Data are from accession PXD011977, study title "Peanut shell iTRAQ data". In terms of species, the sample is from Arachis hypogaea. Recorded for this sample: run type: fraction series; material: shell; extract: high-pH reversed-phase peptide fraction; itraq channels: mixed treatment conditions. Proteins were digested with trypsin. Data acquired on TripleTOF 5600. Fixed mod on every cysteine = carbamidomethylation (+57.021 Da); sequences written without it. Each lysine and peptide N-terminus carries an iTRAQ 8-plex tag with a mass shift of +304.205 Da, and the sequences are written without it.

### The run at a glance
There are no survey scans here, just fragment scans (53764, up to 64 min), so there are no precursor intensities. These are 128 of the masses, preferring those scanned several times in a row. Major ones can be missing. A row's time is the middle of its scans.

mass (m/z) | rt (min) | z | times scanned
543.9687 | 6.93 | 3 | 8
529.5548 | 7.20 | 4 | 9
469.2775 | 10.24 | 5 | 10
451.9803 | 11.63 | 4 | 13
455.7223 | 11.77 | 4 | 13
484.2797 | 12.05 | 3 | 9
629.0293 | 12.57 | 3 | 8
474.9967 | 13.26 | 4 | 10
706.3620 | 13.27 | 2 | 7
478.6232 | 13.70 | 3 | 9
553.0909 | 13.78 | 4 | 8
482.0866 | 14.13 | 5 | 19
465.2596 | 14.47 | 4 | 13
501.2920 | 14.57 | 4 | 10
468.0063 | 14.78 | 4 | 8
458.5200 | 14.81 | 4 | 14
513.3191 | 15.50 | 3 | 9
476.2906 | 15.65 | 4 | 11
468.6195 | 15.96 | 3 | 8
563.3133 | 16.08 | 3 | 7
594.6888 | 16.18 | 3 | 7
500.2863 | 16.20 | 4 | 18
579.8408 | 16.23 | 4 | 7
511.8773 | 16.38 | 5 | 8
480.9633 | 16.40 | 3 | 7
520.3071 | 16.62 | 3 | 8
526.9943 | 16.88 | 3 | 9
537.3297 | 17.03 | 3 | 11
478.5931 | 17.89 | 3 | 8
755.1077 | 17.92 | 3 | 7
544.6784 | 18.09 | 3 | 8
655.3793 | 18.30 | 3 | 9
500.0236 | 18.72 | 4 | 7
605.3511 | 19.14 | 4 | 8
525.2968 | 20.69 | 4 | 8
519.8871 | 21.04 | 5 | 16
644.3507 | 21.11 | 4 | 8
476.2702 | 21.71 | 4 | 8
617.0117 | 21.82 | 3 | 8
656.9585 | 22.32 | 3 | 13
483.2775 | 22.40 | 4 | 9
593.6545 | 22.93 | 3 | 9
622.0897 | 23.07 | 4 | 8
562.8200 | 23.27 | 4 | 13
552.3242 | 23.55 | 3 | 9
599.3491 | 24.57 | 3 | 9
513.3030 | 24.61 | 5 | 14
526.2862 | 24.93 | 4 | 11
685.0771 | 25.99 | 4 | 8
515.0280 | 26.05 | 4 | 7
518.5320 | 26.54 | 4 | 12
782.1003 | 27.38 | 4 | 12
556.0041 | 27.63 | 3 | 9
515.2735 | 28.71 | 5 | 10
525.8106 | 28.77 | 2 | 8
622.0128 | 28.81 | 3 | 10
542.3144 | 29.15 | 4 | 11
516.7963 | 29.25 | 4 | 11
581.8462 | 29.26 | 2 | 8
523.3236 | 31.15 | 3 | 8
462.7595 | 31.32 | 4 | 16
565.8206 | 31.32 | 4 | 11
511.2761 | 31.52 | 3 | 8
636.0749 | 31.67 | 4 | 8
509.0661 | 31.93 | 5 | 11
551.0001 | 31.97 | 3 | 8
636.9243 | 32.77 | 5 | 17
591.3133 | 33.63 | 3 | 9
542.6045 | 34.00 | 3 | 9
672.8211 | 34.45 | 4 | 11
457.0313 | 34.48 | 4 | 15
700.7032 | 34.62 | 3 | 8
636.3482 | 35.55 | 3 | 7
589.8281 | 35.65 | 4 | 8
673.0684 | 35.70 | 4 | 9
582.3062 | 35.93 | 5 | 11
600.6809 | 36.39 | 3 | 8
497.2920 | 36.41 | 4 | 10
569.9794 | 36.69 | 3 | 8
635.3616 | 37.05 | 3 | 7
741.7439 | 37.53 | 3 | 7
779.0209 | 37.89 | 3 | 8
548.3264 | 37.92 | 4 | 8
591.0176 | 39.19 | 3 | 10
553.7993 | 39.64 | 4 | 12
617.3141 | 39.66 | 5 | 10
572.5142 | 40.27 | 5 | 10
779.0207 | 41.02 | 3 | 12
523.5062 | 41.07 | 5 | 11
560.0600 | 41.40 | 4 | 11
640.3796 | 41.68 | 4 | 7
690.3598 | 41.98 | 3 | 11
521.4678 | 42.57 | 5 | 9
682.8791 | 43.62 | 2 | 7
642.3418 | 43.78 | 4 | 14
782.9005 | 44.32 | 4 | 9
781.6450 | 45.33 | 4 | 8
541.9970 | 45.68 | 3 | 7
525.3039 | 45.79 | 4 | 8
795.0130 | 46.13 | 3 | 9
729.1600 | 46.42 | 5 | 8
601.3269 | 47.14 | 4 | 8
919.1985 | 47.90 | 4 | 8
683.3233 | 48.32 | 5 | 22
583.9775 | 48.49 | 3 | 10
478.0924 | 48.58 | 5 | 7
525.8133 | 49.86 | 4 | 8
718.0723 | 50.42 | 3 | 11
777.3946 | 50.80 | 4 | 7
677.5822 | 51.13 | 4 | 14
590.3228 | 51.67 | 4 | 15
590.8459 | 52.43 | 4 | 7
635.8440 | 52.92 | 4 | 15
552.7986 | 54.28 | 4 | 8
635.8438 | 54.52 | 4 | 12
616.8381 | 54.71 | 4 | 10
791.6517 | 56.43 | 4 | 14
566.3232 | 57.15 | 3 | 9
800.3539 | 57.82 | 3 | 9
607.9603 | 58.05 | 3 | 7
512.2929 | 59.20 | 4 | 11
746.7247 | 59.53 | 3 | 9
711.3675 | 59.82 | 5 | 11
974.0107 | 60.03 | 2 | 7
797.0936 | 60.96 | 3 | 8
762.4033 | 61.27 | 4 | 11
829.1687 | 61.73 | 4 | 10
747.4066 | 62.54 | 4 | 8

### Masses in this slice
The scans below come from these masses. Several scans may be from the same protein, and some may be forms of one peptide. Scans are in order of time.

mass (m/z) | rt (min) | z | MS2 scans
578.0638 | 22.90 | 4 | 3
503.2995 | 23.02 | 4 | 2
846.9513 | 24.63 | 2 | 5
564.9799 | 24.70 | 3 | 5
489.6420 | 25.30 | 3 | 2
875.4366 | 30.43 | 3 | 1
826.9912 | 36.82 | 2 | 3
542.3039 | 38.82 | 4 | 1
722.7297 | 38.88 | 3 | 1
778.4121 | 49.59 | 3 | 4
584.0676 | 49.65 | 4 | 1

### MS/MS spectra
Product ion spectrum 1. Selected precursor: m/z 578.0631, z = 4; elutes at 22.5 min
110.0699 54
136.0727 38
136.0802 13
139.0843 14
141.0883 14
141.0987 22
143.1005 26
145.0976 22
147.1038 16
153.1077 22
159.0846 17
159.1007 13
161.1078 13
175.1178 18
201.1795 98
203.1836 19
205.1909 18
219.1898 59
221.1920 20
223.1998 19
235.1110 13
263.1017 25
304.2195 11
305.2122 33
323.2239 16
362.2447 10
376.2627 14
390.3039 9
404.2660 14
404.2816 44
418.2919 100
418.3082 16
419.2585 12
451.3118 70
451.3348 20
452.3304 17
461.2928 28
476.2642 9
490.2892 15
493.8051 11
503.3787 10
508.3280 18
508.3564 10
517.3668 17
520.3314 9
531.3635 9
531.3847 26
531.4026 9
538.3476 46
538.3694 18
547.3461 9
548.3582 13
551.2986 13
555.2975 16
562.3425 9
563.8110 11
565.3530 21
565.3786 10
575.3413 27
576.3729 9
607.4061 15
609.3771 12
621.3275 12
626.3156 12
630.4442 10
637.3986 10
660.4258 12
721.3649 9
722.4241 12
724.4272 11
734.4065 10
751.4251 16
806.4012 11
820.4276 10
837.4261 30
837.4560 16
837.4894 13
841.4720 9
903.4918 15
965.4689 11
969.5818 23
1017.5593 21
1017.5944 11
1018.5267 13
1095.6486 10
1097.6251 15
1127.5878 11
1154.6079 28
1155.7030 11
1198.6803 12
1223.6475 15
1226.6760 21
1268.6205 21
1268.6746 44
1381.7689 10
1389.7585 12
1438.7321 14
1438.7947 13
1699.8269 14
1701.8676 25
Leading candidate: LLEQDNHNLGFDASK
ID confidence: confident
Peak identities: 451.3118: y1 +K, 538.3476: y2 +S, 609.3771: y3 +A, 724.4272: y4 +D, 418.2919: b1 +L, 531.3847: b2 +L, 660.4258: b3 +E, 903.4918: b5 +QD, 1017.5593: b6 +N, 1154.6079: b7 +H, 1268.6746: b8 +N, 1438.7321: b10 +LG, 520.3314: y2-H2O, 626.3156: b8-NH3++, 390.3039: a1, 503.3787: a2, 110.0699: imm(H), 305.2122: intact tag

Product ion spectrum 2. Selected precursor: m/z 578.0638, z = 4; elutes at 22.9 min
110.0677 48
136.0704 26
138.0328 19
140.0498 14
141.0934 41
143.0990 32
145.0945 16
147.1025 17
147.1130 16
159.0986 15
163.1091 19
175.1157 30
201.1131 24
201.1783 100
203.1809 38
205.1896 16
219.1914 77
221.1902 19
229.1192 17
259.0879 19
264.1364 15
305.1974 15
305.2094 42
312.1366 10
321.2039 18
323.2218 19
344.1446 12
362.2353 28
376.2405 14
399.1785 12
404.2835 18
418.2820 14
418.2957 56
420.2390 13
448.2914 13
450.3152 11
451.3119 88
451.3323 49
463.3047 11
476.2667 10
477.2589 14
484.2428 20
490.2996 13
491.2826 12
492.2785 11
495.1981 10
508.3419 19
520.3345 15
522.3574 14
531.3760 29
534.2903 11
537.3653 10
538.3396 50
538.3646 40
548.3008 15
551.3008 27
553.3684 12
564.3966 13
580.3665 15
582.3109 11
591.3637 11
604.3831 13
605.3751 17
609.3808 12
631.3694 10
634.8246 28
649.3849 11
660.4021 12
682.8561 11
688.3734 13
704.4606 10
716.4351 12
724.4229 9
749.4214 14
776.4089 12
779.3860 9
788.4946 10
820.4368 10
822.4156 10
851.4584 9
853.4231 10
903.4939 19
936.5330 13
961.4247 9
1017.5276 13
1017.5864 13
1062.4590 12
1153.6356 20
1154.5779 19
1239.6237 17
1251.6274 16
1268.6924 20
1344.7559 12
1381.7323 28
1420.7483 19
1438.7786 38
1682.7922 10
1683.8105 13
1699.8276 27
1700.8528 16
The same precursor as scan 1 and at about the same time. Recurring here: that scan's b1, b2, b5, y1, y2, y3 and y4.
Leading candidate: LLEQDNHNLGFDASK
ID confidence: confident
Peak identities: 451.3119: y1 +K, 538.3396: y2 +S, 609.3808: y3 +A, 305.1974: y3++, 724.4229: y4 +D, 418.2957: b1 +L, 531.3760: b2 +L, 788.4946: b4 +EQ, 903.4939: b5 +D, 634.8246: b8++ +NHN, 1381.7323: b9 +L, 1438.7786: b10 +G, 1700.8528: b12 +FD, 520.3345: y2-H2O, 1251.6274: b8-NH3, 682.8561: b9-NH3++, 1420.7483: b10-H2O, 1683.8105: b12-NH3, 305.2094: intact tag

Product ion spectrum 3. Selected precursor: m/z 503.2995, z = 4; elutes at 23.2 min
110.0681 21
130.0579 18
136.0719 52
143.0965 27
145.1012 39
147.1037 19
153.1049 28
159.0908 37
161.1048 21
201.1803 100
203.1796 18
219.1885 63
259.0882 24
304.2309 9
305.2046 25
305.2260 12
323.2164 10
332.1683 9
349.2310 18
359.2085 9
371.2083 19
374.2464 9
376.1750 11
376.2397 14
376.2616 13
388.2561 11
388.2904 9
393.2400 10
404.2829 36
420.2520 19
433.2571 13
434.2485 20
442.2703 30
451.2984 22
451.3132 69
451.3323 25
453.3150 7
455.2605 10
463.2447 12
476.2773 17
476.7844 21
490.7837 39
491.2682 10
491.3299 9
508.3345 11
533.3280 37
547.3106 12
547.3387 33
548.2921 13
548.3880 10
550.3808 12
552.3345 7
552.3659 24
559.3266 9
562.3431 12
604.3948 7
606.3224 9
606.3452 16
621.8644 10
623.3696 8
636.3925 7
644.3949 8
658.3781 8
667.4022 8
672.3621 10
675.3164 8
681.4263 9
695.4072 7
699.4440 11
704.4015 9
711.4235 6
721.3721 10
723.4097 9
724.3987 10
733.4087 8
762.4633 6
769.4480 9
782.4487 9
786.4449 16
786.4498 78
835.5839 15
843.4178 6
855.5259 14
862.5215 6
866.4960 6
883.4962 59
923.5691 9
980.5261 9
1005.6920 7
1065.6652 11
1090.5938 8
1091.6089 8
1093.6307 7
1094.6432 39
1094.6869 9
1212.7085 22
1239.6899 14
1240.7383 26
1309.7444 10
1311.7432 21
Leading candidate: NRPNPPIFAFTK
ID confidence: leaning
Peak identities: 451.3132: y1 +K, 552.3659: y2 +T, 699.4440: y3 +F, 786.4498: b4, 883.4962: b5 +P, 490.7837: b6++ +P, 1093.6307: b7 +I, 1311.7432: b9 +FA, 681.4263: y3-H2O, 433.2571: b5-H2O++

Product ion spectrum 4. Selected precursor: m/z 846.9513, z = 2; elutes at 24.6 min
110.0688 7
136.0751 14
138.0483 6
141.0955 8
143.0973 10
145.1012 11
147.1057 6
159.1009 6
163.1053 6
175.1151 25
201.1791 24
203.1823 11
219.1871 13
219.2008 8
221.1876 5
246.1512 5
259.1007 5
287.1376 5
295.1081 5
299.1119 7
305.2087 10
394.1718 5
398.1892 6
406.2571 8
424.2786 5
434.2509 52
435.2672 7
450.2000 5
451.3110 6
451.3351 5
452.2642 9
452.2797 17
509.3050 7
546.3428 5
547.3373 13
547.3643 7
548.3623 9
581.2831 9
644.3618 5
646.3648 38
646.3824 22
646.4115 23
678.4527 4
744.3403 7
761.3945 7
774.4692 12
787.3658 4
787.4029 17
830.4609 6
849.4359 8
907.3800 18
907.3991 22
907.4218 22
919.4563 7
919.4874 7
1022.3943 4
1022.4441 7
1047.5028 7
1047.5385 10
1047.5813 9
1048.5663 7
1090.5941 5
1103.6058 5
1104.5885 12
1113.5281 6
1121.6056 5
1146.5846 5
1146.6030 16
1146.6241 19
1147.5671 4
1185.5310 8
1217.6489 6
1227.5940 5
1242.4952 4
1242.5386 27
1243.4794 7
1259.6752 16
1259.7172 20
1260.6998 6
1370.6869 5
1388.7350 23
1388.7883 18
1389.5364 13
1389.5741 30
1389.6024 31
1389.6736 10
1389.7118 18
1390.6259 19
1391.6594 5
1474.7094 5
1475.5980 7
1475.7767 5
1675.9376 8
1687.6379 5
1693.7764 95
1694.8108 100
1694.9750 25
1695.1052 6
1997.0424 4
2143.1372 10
Leading candidate: EIVQASDGIMVAR
ID confidence: confident
Peak identities: 246.1512: y2 +AR, 646.3648: y6, 761.3945: y7 +D, 919.4563: y9 +AS, 1047.5385: y10 +Q, 1146.5846: y11 +V, 1259.6752: y12 +I, 434.2509: b1 +E, 547.3373: b2 +I, 646.4115: b3 +V, 774.4692: b4 +Q, 1047.5813: b7 +ASD, 1104.5885: b8 +G, 1217.6489: b9 +I, 406.2571: a1, 305.2087: intact tag

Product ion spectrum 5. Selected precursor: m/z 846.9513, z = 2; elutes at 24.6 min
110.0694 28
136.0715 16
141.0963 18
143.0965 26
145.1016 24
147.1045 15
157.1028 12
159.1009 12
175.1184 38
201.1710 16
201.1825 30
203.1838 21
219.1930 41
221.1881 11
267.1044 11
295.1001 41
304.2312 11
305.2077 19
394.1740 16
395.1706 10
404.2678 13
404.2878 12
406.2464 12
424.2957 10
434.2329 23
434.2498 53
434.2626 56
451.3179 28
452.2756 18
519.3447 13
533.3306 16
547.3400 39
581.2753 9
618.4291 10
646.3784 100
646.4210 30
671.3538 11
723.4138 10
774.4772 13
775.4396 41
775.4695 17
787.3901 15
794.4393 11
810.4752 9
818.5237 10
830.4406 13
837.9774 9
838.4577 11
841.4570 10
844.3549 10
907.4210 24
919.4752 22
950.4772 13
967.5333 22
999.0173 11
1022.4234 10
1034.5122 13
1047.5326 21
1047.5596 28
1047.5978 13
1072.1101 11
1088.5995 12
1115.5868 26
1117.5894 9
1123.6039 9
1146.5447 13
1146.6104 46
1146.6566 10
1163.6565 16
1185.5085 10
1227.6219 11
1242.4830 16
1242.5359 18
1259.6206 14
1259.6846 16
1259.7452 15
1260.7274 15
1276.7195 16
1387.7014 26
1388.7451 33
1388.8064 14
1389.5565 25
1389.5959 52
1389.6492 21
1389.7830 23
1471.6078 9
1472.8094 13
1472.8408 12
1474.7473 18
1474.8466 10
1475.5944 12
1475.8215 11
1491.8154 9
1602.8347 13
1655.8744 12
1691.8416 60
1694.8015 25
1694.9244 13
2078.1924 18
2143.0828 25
Same precursor as scan 4 and at about the same time. Shared peaks include that scan's b3, b4, b7, y6, y9, y10, y11 and y12.
Leading candidate: EIVQASDGIMVAR
ID confidence: confident
Peak identities: 175.1184: y1 +R, 646.3784: y6, 919.4752: y9 +ASD, 1047.5326: y10 +Q, 1146.6104: y11 +V, 1259.6846: y12 +I, 434.2498: b1 +E, 547.3400: b2 +I, 646.4210: b3 +V, 774.4772: b4 +Q, 1047.5596: b7 +ASD, 830.4406: y8-H2O, 519.3447: a2, 837.9774: p-H2O++, 838.4577: p-NH3++

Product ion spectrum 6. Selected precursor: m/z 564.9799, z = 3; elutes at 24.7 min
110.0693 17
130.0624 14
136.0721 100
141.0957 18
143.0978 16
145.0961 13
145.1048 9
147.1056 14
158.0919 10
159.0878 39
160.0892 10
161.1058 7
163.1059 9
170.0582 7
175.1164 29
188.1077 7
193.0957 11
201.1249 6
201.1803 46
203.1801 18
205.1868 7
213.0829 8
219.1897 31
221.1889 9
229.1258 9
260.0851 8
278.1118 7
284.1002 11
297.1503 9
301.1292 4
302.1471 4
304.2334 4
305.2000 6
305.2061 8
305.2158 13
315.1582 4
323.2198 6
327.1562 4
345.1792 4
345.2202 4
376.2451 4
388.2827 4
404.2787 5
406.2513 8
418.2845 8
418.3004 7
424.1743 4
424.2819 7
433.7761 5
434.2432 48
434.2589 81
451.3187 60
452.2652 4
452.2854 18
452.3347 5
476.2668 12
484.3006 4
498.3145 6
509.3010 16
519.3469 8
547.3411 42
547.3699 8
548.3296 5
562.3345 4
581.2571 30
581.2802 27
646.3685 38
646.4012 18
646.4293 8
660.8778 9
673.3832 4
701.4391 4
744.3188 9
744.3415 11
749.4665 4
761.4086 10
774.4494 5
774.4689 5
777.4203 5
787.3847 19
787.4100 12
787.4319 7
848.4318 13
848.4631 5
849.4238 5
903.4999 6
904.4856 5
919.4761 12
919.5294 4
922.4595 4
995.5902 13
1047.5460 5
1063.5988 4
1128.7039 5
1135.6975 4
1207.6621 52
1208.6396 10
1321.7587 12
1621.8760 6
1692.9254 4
Same neutral mass as scan 4, in a different charge state and at about the same time. Recurring here: that scan's b1, b2, b3, b4, y6, y7 and y9.
Leading candidate: EIVQASDGIMVAR
ID confidence: confident
Peak identities: 175.1164: y1 +R, 345.2202: y3 +VA, 476.2668: y4 +M, 646.3685: y6 +GI, 761.4086: y7 +D, 848.4318: y8 +S, 919.4761: y9 +A, 434.2589: b1 +E, 547.3411: b2 +I, 646.4012: b3 +V, 774.4689: b4 +Q, 1047.5460: b7 +ASD, 158.0919: y1-NH3, 229.1258: y2-NH3, 519.3469: a2, 1692.9254: p, 305.2158: intact tag

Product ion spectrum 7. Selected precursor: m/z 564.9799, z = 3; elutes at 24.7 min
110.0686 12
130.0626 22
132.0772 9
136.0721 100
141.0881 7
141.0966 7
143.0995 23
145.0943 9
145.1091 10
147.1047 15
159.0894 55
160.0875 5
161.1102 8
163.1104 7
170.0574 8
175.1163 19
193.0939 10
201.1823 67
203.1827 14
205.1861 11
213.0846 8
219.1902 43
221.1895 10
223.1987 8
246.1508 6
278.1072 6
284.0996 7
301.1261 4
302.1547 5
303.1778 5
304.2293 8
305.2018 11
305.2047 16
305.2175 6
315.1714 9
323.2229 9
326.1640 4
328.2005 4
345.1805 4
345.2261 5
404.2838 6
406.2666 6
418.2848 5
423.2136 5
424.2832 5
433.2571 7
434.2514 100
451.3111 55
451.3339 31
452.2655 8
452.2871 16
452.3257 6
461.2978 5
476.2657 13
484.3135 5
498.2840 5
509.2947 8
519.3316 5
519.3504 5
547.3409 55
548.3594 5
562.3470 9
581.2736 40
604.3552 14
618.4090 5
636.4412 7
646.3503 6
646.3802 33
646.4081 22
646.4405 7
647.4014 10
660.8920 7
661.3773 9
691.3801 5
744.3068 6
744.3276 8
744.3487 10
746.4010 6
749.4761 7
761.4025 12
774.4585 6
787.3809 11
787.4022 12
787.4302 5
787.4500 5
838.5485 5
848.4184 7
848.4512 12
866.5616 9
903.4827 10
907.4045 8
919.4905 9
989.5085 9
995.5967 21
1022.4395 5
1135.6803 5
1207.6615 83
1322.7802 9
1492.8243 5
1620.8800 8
Same precursor as scan 6 and at about the same time. Shared peaks include that scan's b3, b4, y1, y3, y4, y6, y7 and y8.
Leading candidate: EIVQASDGIMVAR
ID confidence: confident
Peak identities: 175.1163: y1 +R, 345.2261: y3 +VA, 476.2657: y4 +M, 646.3802: y6 +GI, 761.4025: y7 +D, 848.4184: y8 +S, 434.2514: b1 +E, 547.3409: b2 +I, 646.4081: b3 +V, 774.4585: b4 +Q, 328.2005: y3-NH3, 315.1714: y6-NH3++, 406.2666: a1, 519.3504: a2, 618.4090: a3, 302.1547: int(GIM)

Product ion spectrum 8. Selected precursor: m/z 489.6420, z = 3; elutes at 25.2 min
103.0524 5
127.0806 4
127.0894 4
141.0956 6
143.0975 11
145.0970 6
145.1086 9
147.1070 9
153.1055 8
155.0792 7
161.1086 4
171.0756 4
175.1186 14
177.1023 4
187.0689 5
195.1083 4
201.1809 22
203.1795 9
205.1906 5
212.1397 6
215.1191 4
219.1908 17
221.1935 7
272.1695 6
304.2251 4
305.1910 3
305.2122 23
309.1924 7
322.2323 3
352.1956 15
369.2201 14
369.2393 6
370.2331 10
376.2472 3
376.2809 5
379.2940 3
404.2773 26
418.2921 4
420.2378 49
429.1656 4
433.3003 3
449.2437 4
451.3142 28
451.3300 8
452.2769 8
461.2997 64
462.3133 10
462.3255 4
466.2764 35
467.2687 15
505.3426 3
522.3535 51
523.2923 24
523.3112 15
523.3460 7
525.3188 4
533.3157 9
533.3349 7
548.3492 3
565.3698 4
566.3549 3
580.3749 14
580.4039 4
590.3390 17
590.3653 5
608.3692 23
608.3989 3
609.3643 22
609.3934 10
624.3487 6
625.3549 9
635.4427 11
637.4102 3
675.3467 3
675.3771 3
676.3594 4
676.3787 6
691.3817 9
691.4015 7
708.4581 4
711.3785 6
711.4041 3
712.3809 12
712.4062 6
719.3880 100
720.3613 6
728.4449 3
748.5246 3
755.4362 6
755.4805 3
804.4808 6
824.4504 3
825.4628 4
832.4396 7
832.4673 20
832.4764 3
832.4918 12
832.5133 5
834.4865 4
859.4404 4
Leading candidate: DIGELIAK
ID confidence: confident
Peak identities: 451.3142: y1 +K, 522.3535: y2 +A, 635.4427: y3 +I, 748.5246: y4 +L, 420.2378: b1 +D, 533.3157: b2 +I, 590.3390: b3 +G, 719.3880: b4 +E, 832.4673: b5 +L, 305.2122: intact tag
Likely also present: VGFFSTGPPPR, 3+, precursor 489.28. Ions: 175.1186: y1, 272.1695: y2, 369.2201: y3, 461.2997: b2, 466.2764: y4, 608.3692: b3, 711.3785: y7, 755.4362: b4

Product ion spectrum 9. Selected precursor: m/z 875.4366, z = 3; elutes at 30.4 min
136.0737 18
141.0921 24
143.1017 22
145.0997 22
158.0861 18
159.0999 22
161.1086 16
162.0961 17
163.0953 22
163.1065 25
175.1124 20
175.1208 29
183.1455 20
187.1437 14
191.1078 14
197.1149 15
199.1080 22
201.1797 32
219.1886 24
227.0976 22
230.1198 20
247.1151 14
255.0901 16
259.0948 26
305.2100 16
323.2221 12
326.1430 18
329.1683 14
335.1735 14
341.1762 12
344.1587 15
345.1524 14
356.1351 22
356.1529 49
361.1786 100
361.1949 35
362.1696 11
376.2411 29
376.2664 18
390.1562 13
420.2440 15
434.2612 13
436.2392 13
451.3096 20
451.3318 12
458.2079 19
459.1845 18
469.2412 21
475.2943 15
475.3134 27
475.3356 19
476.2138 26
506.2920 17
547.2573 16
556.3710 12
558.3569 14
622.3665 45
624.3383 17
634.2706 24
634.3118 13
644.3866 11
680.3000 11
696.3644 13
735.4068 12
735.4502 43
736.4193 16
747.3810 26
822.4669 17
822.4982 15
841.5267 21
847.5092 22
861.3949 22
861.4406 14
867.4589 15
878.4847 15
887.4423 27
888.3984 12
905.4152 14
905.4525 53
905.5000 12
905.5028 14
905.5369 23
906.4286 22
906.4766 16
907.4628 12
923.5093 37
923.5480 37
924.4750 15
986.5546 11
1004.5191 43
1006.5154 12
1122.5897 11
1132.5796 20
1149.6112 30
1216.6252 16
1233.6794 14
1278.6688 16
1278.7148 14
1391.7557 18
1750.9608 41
Leading candidate: AVM[+15.9949]ISTPEEITQVGTISAN[+0.9840]GER
ID confidence: fairly confident
Peak identities: 175.1208: y1 +R, 361.1786: y3 +GE, 476.2138: y4 +N[+0.9840], 547.2573: y5 +A, 634.2706: y6 +S, 747.3810: y7 +I, 905.4152: y9 +GT, 1004.5191: y10 +V, 1132.5796: y11 +Q, 475.3134: b2 +AV, 622.3665: b3 +M[+15.9949], 735.4502: b4 +I, 822.4669: b5 +S, 923.5093: b6 +T, 1149.6112: b8 +PE, 1278.6688: b9 +E, 1391.7557: b10 +I, 344.1587: y3-NH3, 458.2079: y4-H2O, 459.1845: y4-NH3, 887.4423: y9-H2O, 888.3984: y9-NH3, 558.3569: b3-CH4SO, 905.5028: b6-H2O

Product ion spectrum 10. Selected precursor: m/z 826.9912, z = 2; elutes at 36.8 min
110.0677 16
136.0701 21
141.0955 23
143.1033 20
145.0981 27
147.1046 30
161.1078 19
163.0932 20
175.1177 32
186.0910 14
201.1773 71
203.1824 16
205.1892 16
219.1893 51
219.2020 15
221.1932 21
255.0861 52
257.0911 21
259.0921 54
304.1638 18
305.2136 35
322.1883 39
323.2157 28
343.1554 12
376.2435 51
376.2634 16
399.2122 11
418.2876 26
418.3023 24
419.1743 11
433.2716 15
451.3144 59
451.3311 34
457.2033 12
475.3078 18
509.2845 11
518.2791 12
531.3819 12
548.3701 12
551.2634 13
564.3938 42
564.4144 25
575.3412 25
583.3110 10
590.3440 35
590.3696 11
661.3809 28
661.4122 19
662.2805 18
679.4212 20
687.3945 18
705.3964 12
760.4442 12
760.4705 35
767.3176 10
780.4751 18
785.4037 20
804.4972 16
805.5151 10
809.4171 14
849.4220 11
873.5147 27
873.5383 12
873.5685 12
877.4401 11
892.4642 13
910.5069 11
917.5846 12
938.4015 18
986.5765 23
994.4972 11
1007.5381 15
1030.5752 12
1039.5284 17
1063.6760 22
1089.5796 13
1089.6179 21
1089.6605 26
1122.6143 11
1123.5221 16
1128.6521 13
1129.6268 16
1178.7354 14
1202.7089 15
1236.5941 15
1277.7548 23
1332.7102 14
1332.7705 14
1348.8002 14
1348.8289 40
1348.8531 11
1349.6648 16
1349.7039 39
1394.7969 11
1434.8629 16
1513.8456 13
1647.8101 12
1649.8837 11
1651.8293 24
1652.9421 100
Leading candidate: AVDAVITDLK
ID confidence: confident
Peak identities: 451.3144: y1 +K, 564.3938: y2 +L, 679.4212: y3 +D, 780.4751: y4 +T, 1063.6760: y7 +AVI, 1277.7548: y9 +VD, 376.2435: b1 +A, 590.3440: b3 +VD, 661.3809: b4 +A, 760.4442: b5 +V, 873.5383: b6 +I, 1089.6179: b8 +TD, 1202.7089: b9 +L, 661.4122: y3-H2O, 305.2136: intact tag

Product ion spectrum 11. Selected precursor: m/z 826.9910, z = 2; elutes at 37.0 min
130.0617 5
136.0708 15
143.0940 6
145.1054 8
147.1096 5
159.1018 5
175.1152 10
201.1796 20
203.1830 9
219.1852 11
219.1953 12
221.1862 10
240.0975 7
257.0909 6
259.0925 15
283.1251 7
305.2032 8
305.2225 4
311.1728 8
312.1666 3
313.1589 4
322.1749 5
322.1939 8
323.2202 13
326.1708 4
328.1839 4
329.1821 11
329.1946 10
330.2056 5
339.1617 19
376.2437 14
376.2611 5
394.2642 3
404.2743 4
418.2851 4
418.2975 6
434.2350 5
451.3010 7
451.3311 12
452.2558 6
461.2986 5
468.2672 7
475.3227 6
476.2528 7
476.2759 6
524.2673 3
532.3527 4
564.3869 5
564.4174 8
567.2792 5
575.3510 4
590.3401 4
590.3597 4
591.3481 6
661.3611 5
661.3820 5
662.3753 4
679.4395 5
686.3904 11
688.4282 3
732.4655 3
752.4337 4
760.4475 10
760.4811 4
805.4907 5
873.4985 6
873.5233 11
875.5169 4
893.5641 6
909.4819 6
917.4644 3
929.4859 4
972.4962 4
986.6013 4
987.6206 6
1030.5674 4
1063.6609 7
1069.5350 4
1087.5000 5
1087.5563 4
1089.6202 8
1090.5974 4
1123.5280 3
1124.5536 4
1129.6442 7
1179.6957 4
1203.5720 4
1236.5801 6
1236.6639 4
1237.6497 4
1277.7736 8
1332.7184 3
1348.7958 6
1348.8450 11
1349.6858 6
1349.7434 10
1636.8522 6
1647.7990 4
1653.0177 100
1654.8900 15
Same precursor as scan 10 and at about the same time. Recurring here: scan 10's b1, b3, b4, b5, b6, b8, y7 and y9.
Leading candidate: AVDAVITDLK
ID confidence: fairly confident
Peak identities: 679.4395: y3 +DLK, 893.5641: y5 +IT, 1063.6609: y7 +AV, 1277.7736: y9 +VD, 376.2437: b1 +A, 475.3227: b2 +V, 590.3401: b3 +D, 661.3820: b4 +A, 760.4475: b5 +V, 873.5233: b6 +I, 1089.6202: b8 +TD

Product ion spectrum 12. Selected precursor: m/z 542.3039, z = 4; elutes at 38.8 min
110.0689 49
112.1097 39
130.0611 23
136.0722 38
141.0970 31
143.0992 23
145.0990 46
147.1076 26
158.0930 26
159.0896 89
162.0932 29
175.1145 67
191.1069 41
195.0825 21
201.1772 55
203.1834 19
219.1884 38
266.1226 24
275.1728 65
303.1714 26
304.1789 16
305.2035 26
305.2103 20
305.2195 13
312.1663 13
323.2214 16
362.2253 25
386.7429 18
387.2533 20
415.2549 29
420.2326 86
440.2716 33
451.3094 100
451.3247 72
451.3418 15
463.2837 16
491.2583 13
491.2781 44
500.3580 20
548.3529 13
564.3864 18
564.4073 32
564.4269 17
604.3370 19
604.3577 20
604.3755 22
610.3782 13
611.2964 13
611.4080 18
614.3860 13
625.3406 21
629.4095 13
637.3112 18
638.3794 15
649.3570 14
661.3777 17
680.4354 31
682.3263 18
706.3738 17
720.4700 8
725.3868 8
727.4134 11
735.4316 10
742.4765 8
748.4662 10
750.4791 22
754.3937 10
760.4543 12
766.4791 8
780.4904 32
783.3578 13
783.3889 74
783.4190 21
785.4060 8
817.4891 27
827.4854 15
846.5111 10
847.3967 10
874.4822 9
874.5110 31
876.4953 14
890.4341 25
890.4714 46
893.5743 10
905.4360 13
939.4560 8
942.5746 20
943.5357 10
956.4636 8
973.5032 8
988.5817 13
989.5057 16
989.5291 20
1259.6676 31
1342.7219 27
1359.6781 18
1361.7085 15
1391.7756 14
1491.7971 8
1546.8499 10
Leading candidate: DALGNDVLADQWLK
ID confidence: confident
Peak identities: 451.3247: y1 +K, 564.4073: y2 +L, 750.4791: y3 +W, 1391.7756: y9, 420.2326: b1 +D, 491.2781: b2 +A, 604.3577: b3 +L, 661.3777: b4 +G, 989.5291: b7 +NDV, 463.2837: a2, 159.0896: imm(W), 305.2103: intact tag

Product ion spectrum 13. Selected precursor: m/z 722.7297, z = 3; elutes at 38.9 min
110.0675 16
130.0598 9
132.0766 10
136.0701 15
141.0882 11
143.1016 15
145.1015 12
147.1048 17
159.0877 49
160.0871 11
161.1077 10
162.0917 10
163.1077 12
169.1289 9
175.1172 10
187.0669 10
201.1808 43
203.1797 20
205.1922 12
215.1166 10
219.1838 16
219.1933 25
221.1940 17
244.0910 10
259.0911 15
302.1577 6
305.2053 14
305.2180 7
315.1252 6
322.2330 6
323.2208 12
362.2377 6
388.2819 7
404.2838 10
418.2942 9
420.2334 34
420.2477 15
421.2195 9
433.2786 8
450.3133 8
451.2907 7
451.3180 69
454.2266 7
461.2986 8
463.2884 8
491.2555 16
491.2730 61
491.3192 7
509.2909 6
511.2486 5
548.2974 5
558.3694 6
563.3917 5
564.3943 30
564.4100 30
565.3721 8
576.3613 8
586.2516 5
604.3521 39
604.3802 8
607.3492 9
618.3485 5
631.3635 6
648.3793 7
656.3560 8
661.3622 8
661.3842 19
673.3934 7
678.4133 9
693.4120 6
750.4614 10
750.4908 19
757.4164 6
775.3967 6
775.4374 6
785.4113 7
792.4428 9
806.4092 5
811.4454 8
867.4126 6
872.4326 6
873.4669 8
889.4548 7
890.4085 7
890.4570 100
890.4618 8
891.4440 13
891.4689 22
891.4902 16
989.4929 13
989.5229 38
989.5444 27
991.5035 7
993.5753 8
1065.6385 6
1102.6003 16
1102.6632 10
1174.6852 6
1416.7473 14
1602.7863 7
The same neutral mass as scan 12, in a different charge state and at about the same time. Recurring here: that scan's b1, b2, b3, b4, b7, y1, y2 and y3.
Leading candidate: DALGNDVLADQWLK
ID confidence: confident
Peak identities: 451.3180: y1 +K, 564.4100: y2 +L, 750.4908: y3 +W, 993.5753: y5 +DQ, 420.2334: b1 +D, 491.2730: b2 +A, 604.3521: b3 +L, 661.3842: b4 +G, 775.4374: b5 +N, 890.4570: b6 +D, 989.5229: b7 +V, 1102.6003: b8 +L, 1416.7473: b11 +ADQ, 1602.7863: b12 +W, 757.4164: b5-H2O, 872.4326: b6-H2O, 463.2884: a2, 576.3613: a3

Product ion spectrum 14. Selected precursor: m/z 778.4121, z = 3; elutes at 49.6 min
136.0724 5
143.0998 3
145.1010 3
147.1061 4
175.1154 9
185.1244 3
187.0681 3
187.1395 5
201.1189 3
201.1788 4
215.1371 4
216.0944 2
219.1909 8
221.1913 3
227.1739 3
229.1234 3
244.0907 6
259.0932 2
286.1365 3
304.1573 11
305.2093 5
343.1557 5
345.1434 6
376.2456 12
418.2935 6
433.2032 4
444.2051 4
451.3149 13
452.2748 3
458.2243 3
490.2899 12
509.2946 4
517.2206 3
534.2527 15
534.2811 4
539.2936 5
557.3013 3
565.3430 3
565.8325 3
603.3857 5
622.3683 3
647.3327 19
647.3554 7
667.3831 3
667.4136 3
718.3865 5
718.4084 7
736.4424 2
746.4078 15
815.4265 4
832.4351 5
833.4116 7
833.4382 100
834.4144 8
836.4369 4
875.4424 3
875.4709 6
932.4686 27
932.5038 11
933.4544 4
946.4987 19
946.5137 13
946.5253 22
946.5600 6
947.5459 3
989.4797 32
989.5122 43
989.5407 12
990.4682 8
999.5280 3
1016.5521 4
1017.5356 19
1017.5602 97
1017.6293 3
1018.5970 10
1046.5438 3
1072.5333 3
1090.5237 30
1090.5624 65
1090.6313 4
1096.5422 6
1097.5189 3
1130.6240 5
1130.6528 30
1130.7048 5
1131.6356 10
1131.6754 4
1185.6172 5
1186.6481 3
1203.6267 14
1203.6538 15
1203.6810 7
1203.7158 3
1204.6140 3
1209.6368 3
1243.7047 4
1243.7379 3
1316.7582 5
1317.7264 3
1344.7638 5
Leading candidate: ANLDDLAILTGGEVITEER
ID confidence: confident
Peak identities: 304.1573: y2 +ER, 433.2032: y3 +E, 534.2527: y4 +T, 647.3327: y5 +I, 746.4078: y6 +V, 875.4424: y7 +E, 932.4686: y8 +G, 989.4797: y9 +G, 1090.5237: y10 +T, 1203.6267: y11 +L, 376.2456: b1 +A, 490.2899: b2 +N, 603.3857: b3 +L, 718.4084: b4 +D, 833.4382: b5 +D, 946.5137: b6 +L, 1017.5602: b7 +A, 1130.6240: b8 +I, 1243.7047: b9 +L, 1344.7638: b10 +T, 517.2206: y4-NH3, 458.2243: y8-NH3++, 1072.5333: y10-H2O, 1185.6172: y11-H2O, 815.4265: b5-H2O, 999.5280: b7-H2O, 215.1371: int(LT), 227.1739: int(IL), 244.0907: int(GGE), 259.0932: int(EE), 286.1365: int(GEV), 305.2093: intact tag

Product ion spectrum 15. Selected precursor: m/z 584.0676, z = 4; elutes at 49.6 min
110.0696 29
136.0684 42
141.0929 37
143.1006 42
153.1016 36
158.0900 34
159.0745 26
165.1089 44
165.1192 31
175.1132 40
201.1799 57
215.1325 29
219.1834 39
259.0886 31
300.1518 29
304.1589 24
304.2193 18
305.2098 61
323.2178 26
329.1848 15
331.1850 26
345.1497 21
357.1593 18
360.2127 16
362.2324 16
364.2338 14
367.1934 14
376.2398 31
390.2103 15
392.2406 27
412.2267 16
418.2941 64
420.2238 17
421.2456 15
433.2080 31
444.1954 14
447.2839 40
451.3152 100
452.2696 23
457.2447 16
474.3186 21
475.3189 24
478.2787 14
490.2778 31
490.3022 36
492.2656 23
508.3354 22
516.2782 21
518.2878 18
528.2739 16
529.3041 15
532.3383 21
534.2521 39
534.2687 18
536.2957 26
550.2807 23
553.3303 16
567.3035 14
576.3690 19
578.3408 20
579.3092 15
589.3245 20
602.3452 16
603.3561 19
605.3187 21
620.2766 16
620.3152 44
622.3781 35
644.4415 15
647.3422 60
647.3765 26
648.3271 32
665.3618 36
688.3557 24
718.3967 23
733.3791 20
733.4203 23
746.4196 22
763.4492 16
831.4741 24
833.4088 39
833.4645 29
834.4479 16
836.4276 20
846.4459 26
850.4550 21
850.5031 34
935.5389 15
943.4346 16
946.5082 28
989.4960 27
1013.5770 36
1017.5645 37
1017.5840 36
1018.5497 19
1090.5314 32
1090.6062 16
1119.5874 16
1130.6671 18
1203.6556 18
Same neutral mass as scan 14, at another charge and at about the same time. Recurring here: scan 14's b6, b7, y2, y3, y4, y5, y9 and y10.
Leading candidate: ANLDDLAILTGGEVITEER
ID confidence: fairly confident
Peak identities: 304.1589: y2 +ER, 433.2080: y3 +E, 534.2521: y4 +T, 647.3422: y5 +I, 989.4960: y9, 1090.5314: y10 +T, 490.3022: b2 +AN, 718.3967: b4 +LD, 946.5082: b6 +DL, 1017.5645: b7 +A, 158.0900: y1-NH3

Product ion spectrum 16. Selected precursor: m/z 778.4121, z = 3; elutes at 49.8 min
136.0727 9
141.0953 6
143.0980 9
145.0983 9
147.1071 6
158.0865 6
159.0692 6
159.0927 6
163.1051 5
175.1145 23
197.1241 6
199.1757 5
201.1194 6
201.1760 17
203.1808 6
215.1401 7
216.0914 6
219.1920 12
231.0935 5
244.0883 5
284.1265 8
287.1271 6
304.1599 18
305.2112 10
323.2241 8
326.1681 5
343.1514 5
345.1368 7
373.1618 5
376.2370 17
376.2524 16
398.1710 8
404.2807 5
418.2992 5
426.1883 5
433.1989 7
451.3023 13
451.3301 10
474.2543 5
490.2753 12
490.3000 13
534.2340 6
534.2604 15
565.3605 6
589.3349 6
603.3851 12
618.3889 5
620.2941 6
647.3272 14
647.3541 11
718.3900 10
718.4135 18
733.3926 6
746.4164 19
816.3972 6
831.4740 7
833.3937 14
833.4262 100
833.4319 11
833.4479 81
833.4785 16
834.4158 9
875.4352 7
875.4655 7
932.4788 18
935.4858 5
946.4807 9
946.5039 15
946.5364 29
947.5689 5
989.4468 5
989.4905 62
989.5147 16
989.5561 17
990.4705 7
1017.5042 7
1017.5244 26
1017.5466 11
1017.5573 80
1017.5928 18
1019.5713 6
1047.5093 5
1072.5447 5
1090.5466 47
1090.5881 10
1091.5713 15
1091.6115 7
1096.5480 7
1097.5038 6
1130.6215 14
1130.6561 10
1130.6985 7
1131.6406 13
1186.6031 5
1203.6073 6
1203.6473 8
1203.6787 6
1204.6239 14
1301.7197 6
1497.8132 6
The same precursor as scan 14 and at about the same time. Recurring here: scan 14's y4, y5, y6, y7, y8, y9, y10 and y11.
Leading candidate: ANLDDLAILTGGEVITEER
ID confidence: confident
Peak identities: 304.1599: y2 +ER, 433.1989: y3 +E, 534.2604: y4 +T, 647.3272: y5 +I, 746.4164: y6 +V, 875.4352: y7 +E, 932.4788: y8 +G, 989.4905: y9 +G, 1090.5466: y10 +T, 1203.6073: y11 +L, 376.2524: b1 +A, 490.3000: b2 +N, 603.3851: b3 +L, 718.4135: b4 +D, 833.4319: b5 +D, 946.5039: b6 +L, 1017.5466: b7 +A, 1130.6215: b8 +I, 1072.5447: y10-H2O, 1186.6031: y11-NH3, 816.3972: b5-NH3, 989.5561: a7, 305.2112: intact tag

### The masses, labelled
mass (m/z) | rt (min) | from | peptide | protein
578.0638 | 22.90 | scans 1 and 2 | LLEQDNHNLGFDASK | Chaperonin CPN60-like 2 (A0A445BNZ5)
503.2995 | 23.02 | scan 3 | NRPNPPIFAFTK (uncertain) | Pyruvate kinase (A0A444Z7B2), if the peptide is right
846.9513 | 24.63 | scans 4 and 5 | EIVQASDGIMVAR | Pyruvate kinase (A0A444Z7B2)
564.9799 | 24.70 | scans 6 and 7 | EIVQASDGIMVAR | Pyruvate kinase (A0A444Z7B2)
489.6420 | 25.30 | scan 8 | DIGELIAK | Chaperonin CPN60-like 2 (A0A445BNZ5)
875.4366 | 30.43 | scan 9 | AVM[+15.9949]ISTPEEITQVGTISAN[+0.9840]GER | Chaperonin CPN60-like 2 (A0A445BNZ5)
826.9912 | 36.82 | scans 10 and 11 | AVDAVITDLK | Chaperonin CPN60-like 2 (A0A445BNZ5)
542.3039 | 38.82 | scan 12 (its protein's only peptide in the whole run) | DALGNDVLADQWLK | a variant or close relative of plastoquinol--plastocyanin reductase (A0A445E0E4) (rests on one peptide)
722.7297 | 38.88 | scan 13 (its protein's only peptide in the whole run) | DALGNDVLADQWLK | a variant or close relative of plastoquinol--plastocyanin reductase (A0A445E0E4) (rests on one peptide)
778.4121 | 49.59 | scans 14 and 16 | ANLDDLAILTGGEVITEER | Chaperonin CPN60-like 2 (A0A445BNZ5)
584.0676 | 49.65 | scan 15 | ANLDDLAILTGGEVITEER | Chaperonin CPN60-like 2 (A0A445BNZ5)

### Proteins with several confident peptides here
- Scans 1, 2, 8, 9, 10, 11, 14, 15 and 16: 5 peptides of Chaperonin CPN60-like 2 (Ahy_A09g046152, A0A445BNZ5). These scans cover residues 153-162, 165-194, 317-335 and 499-513 of its 574 residues.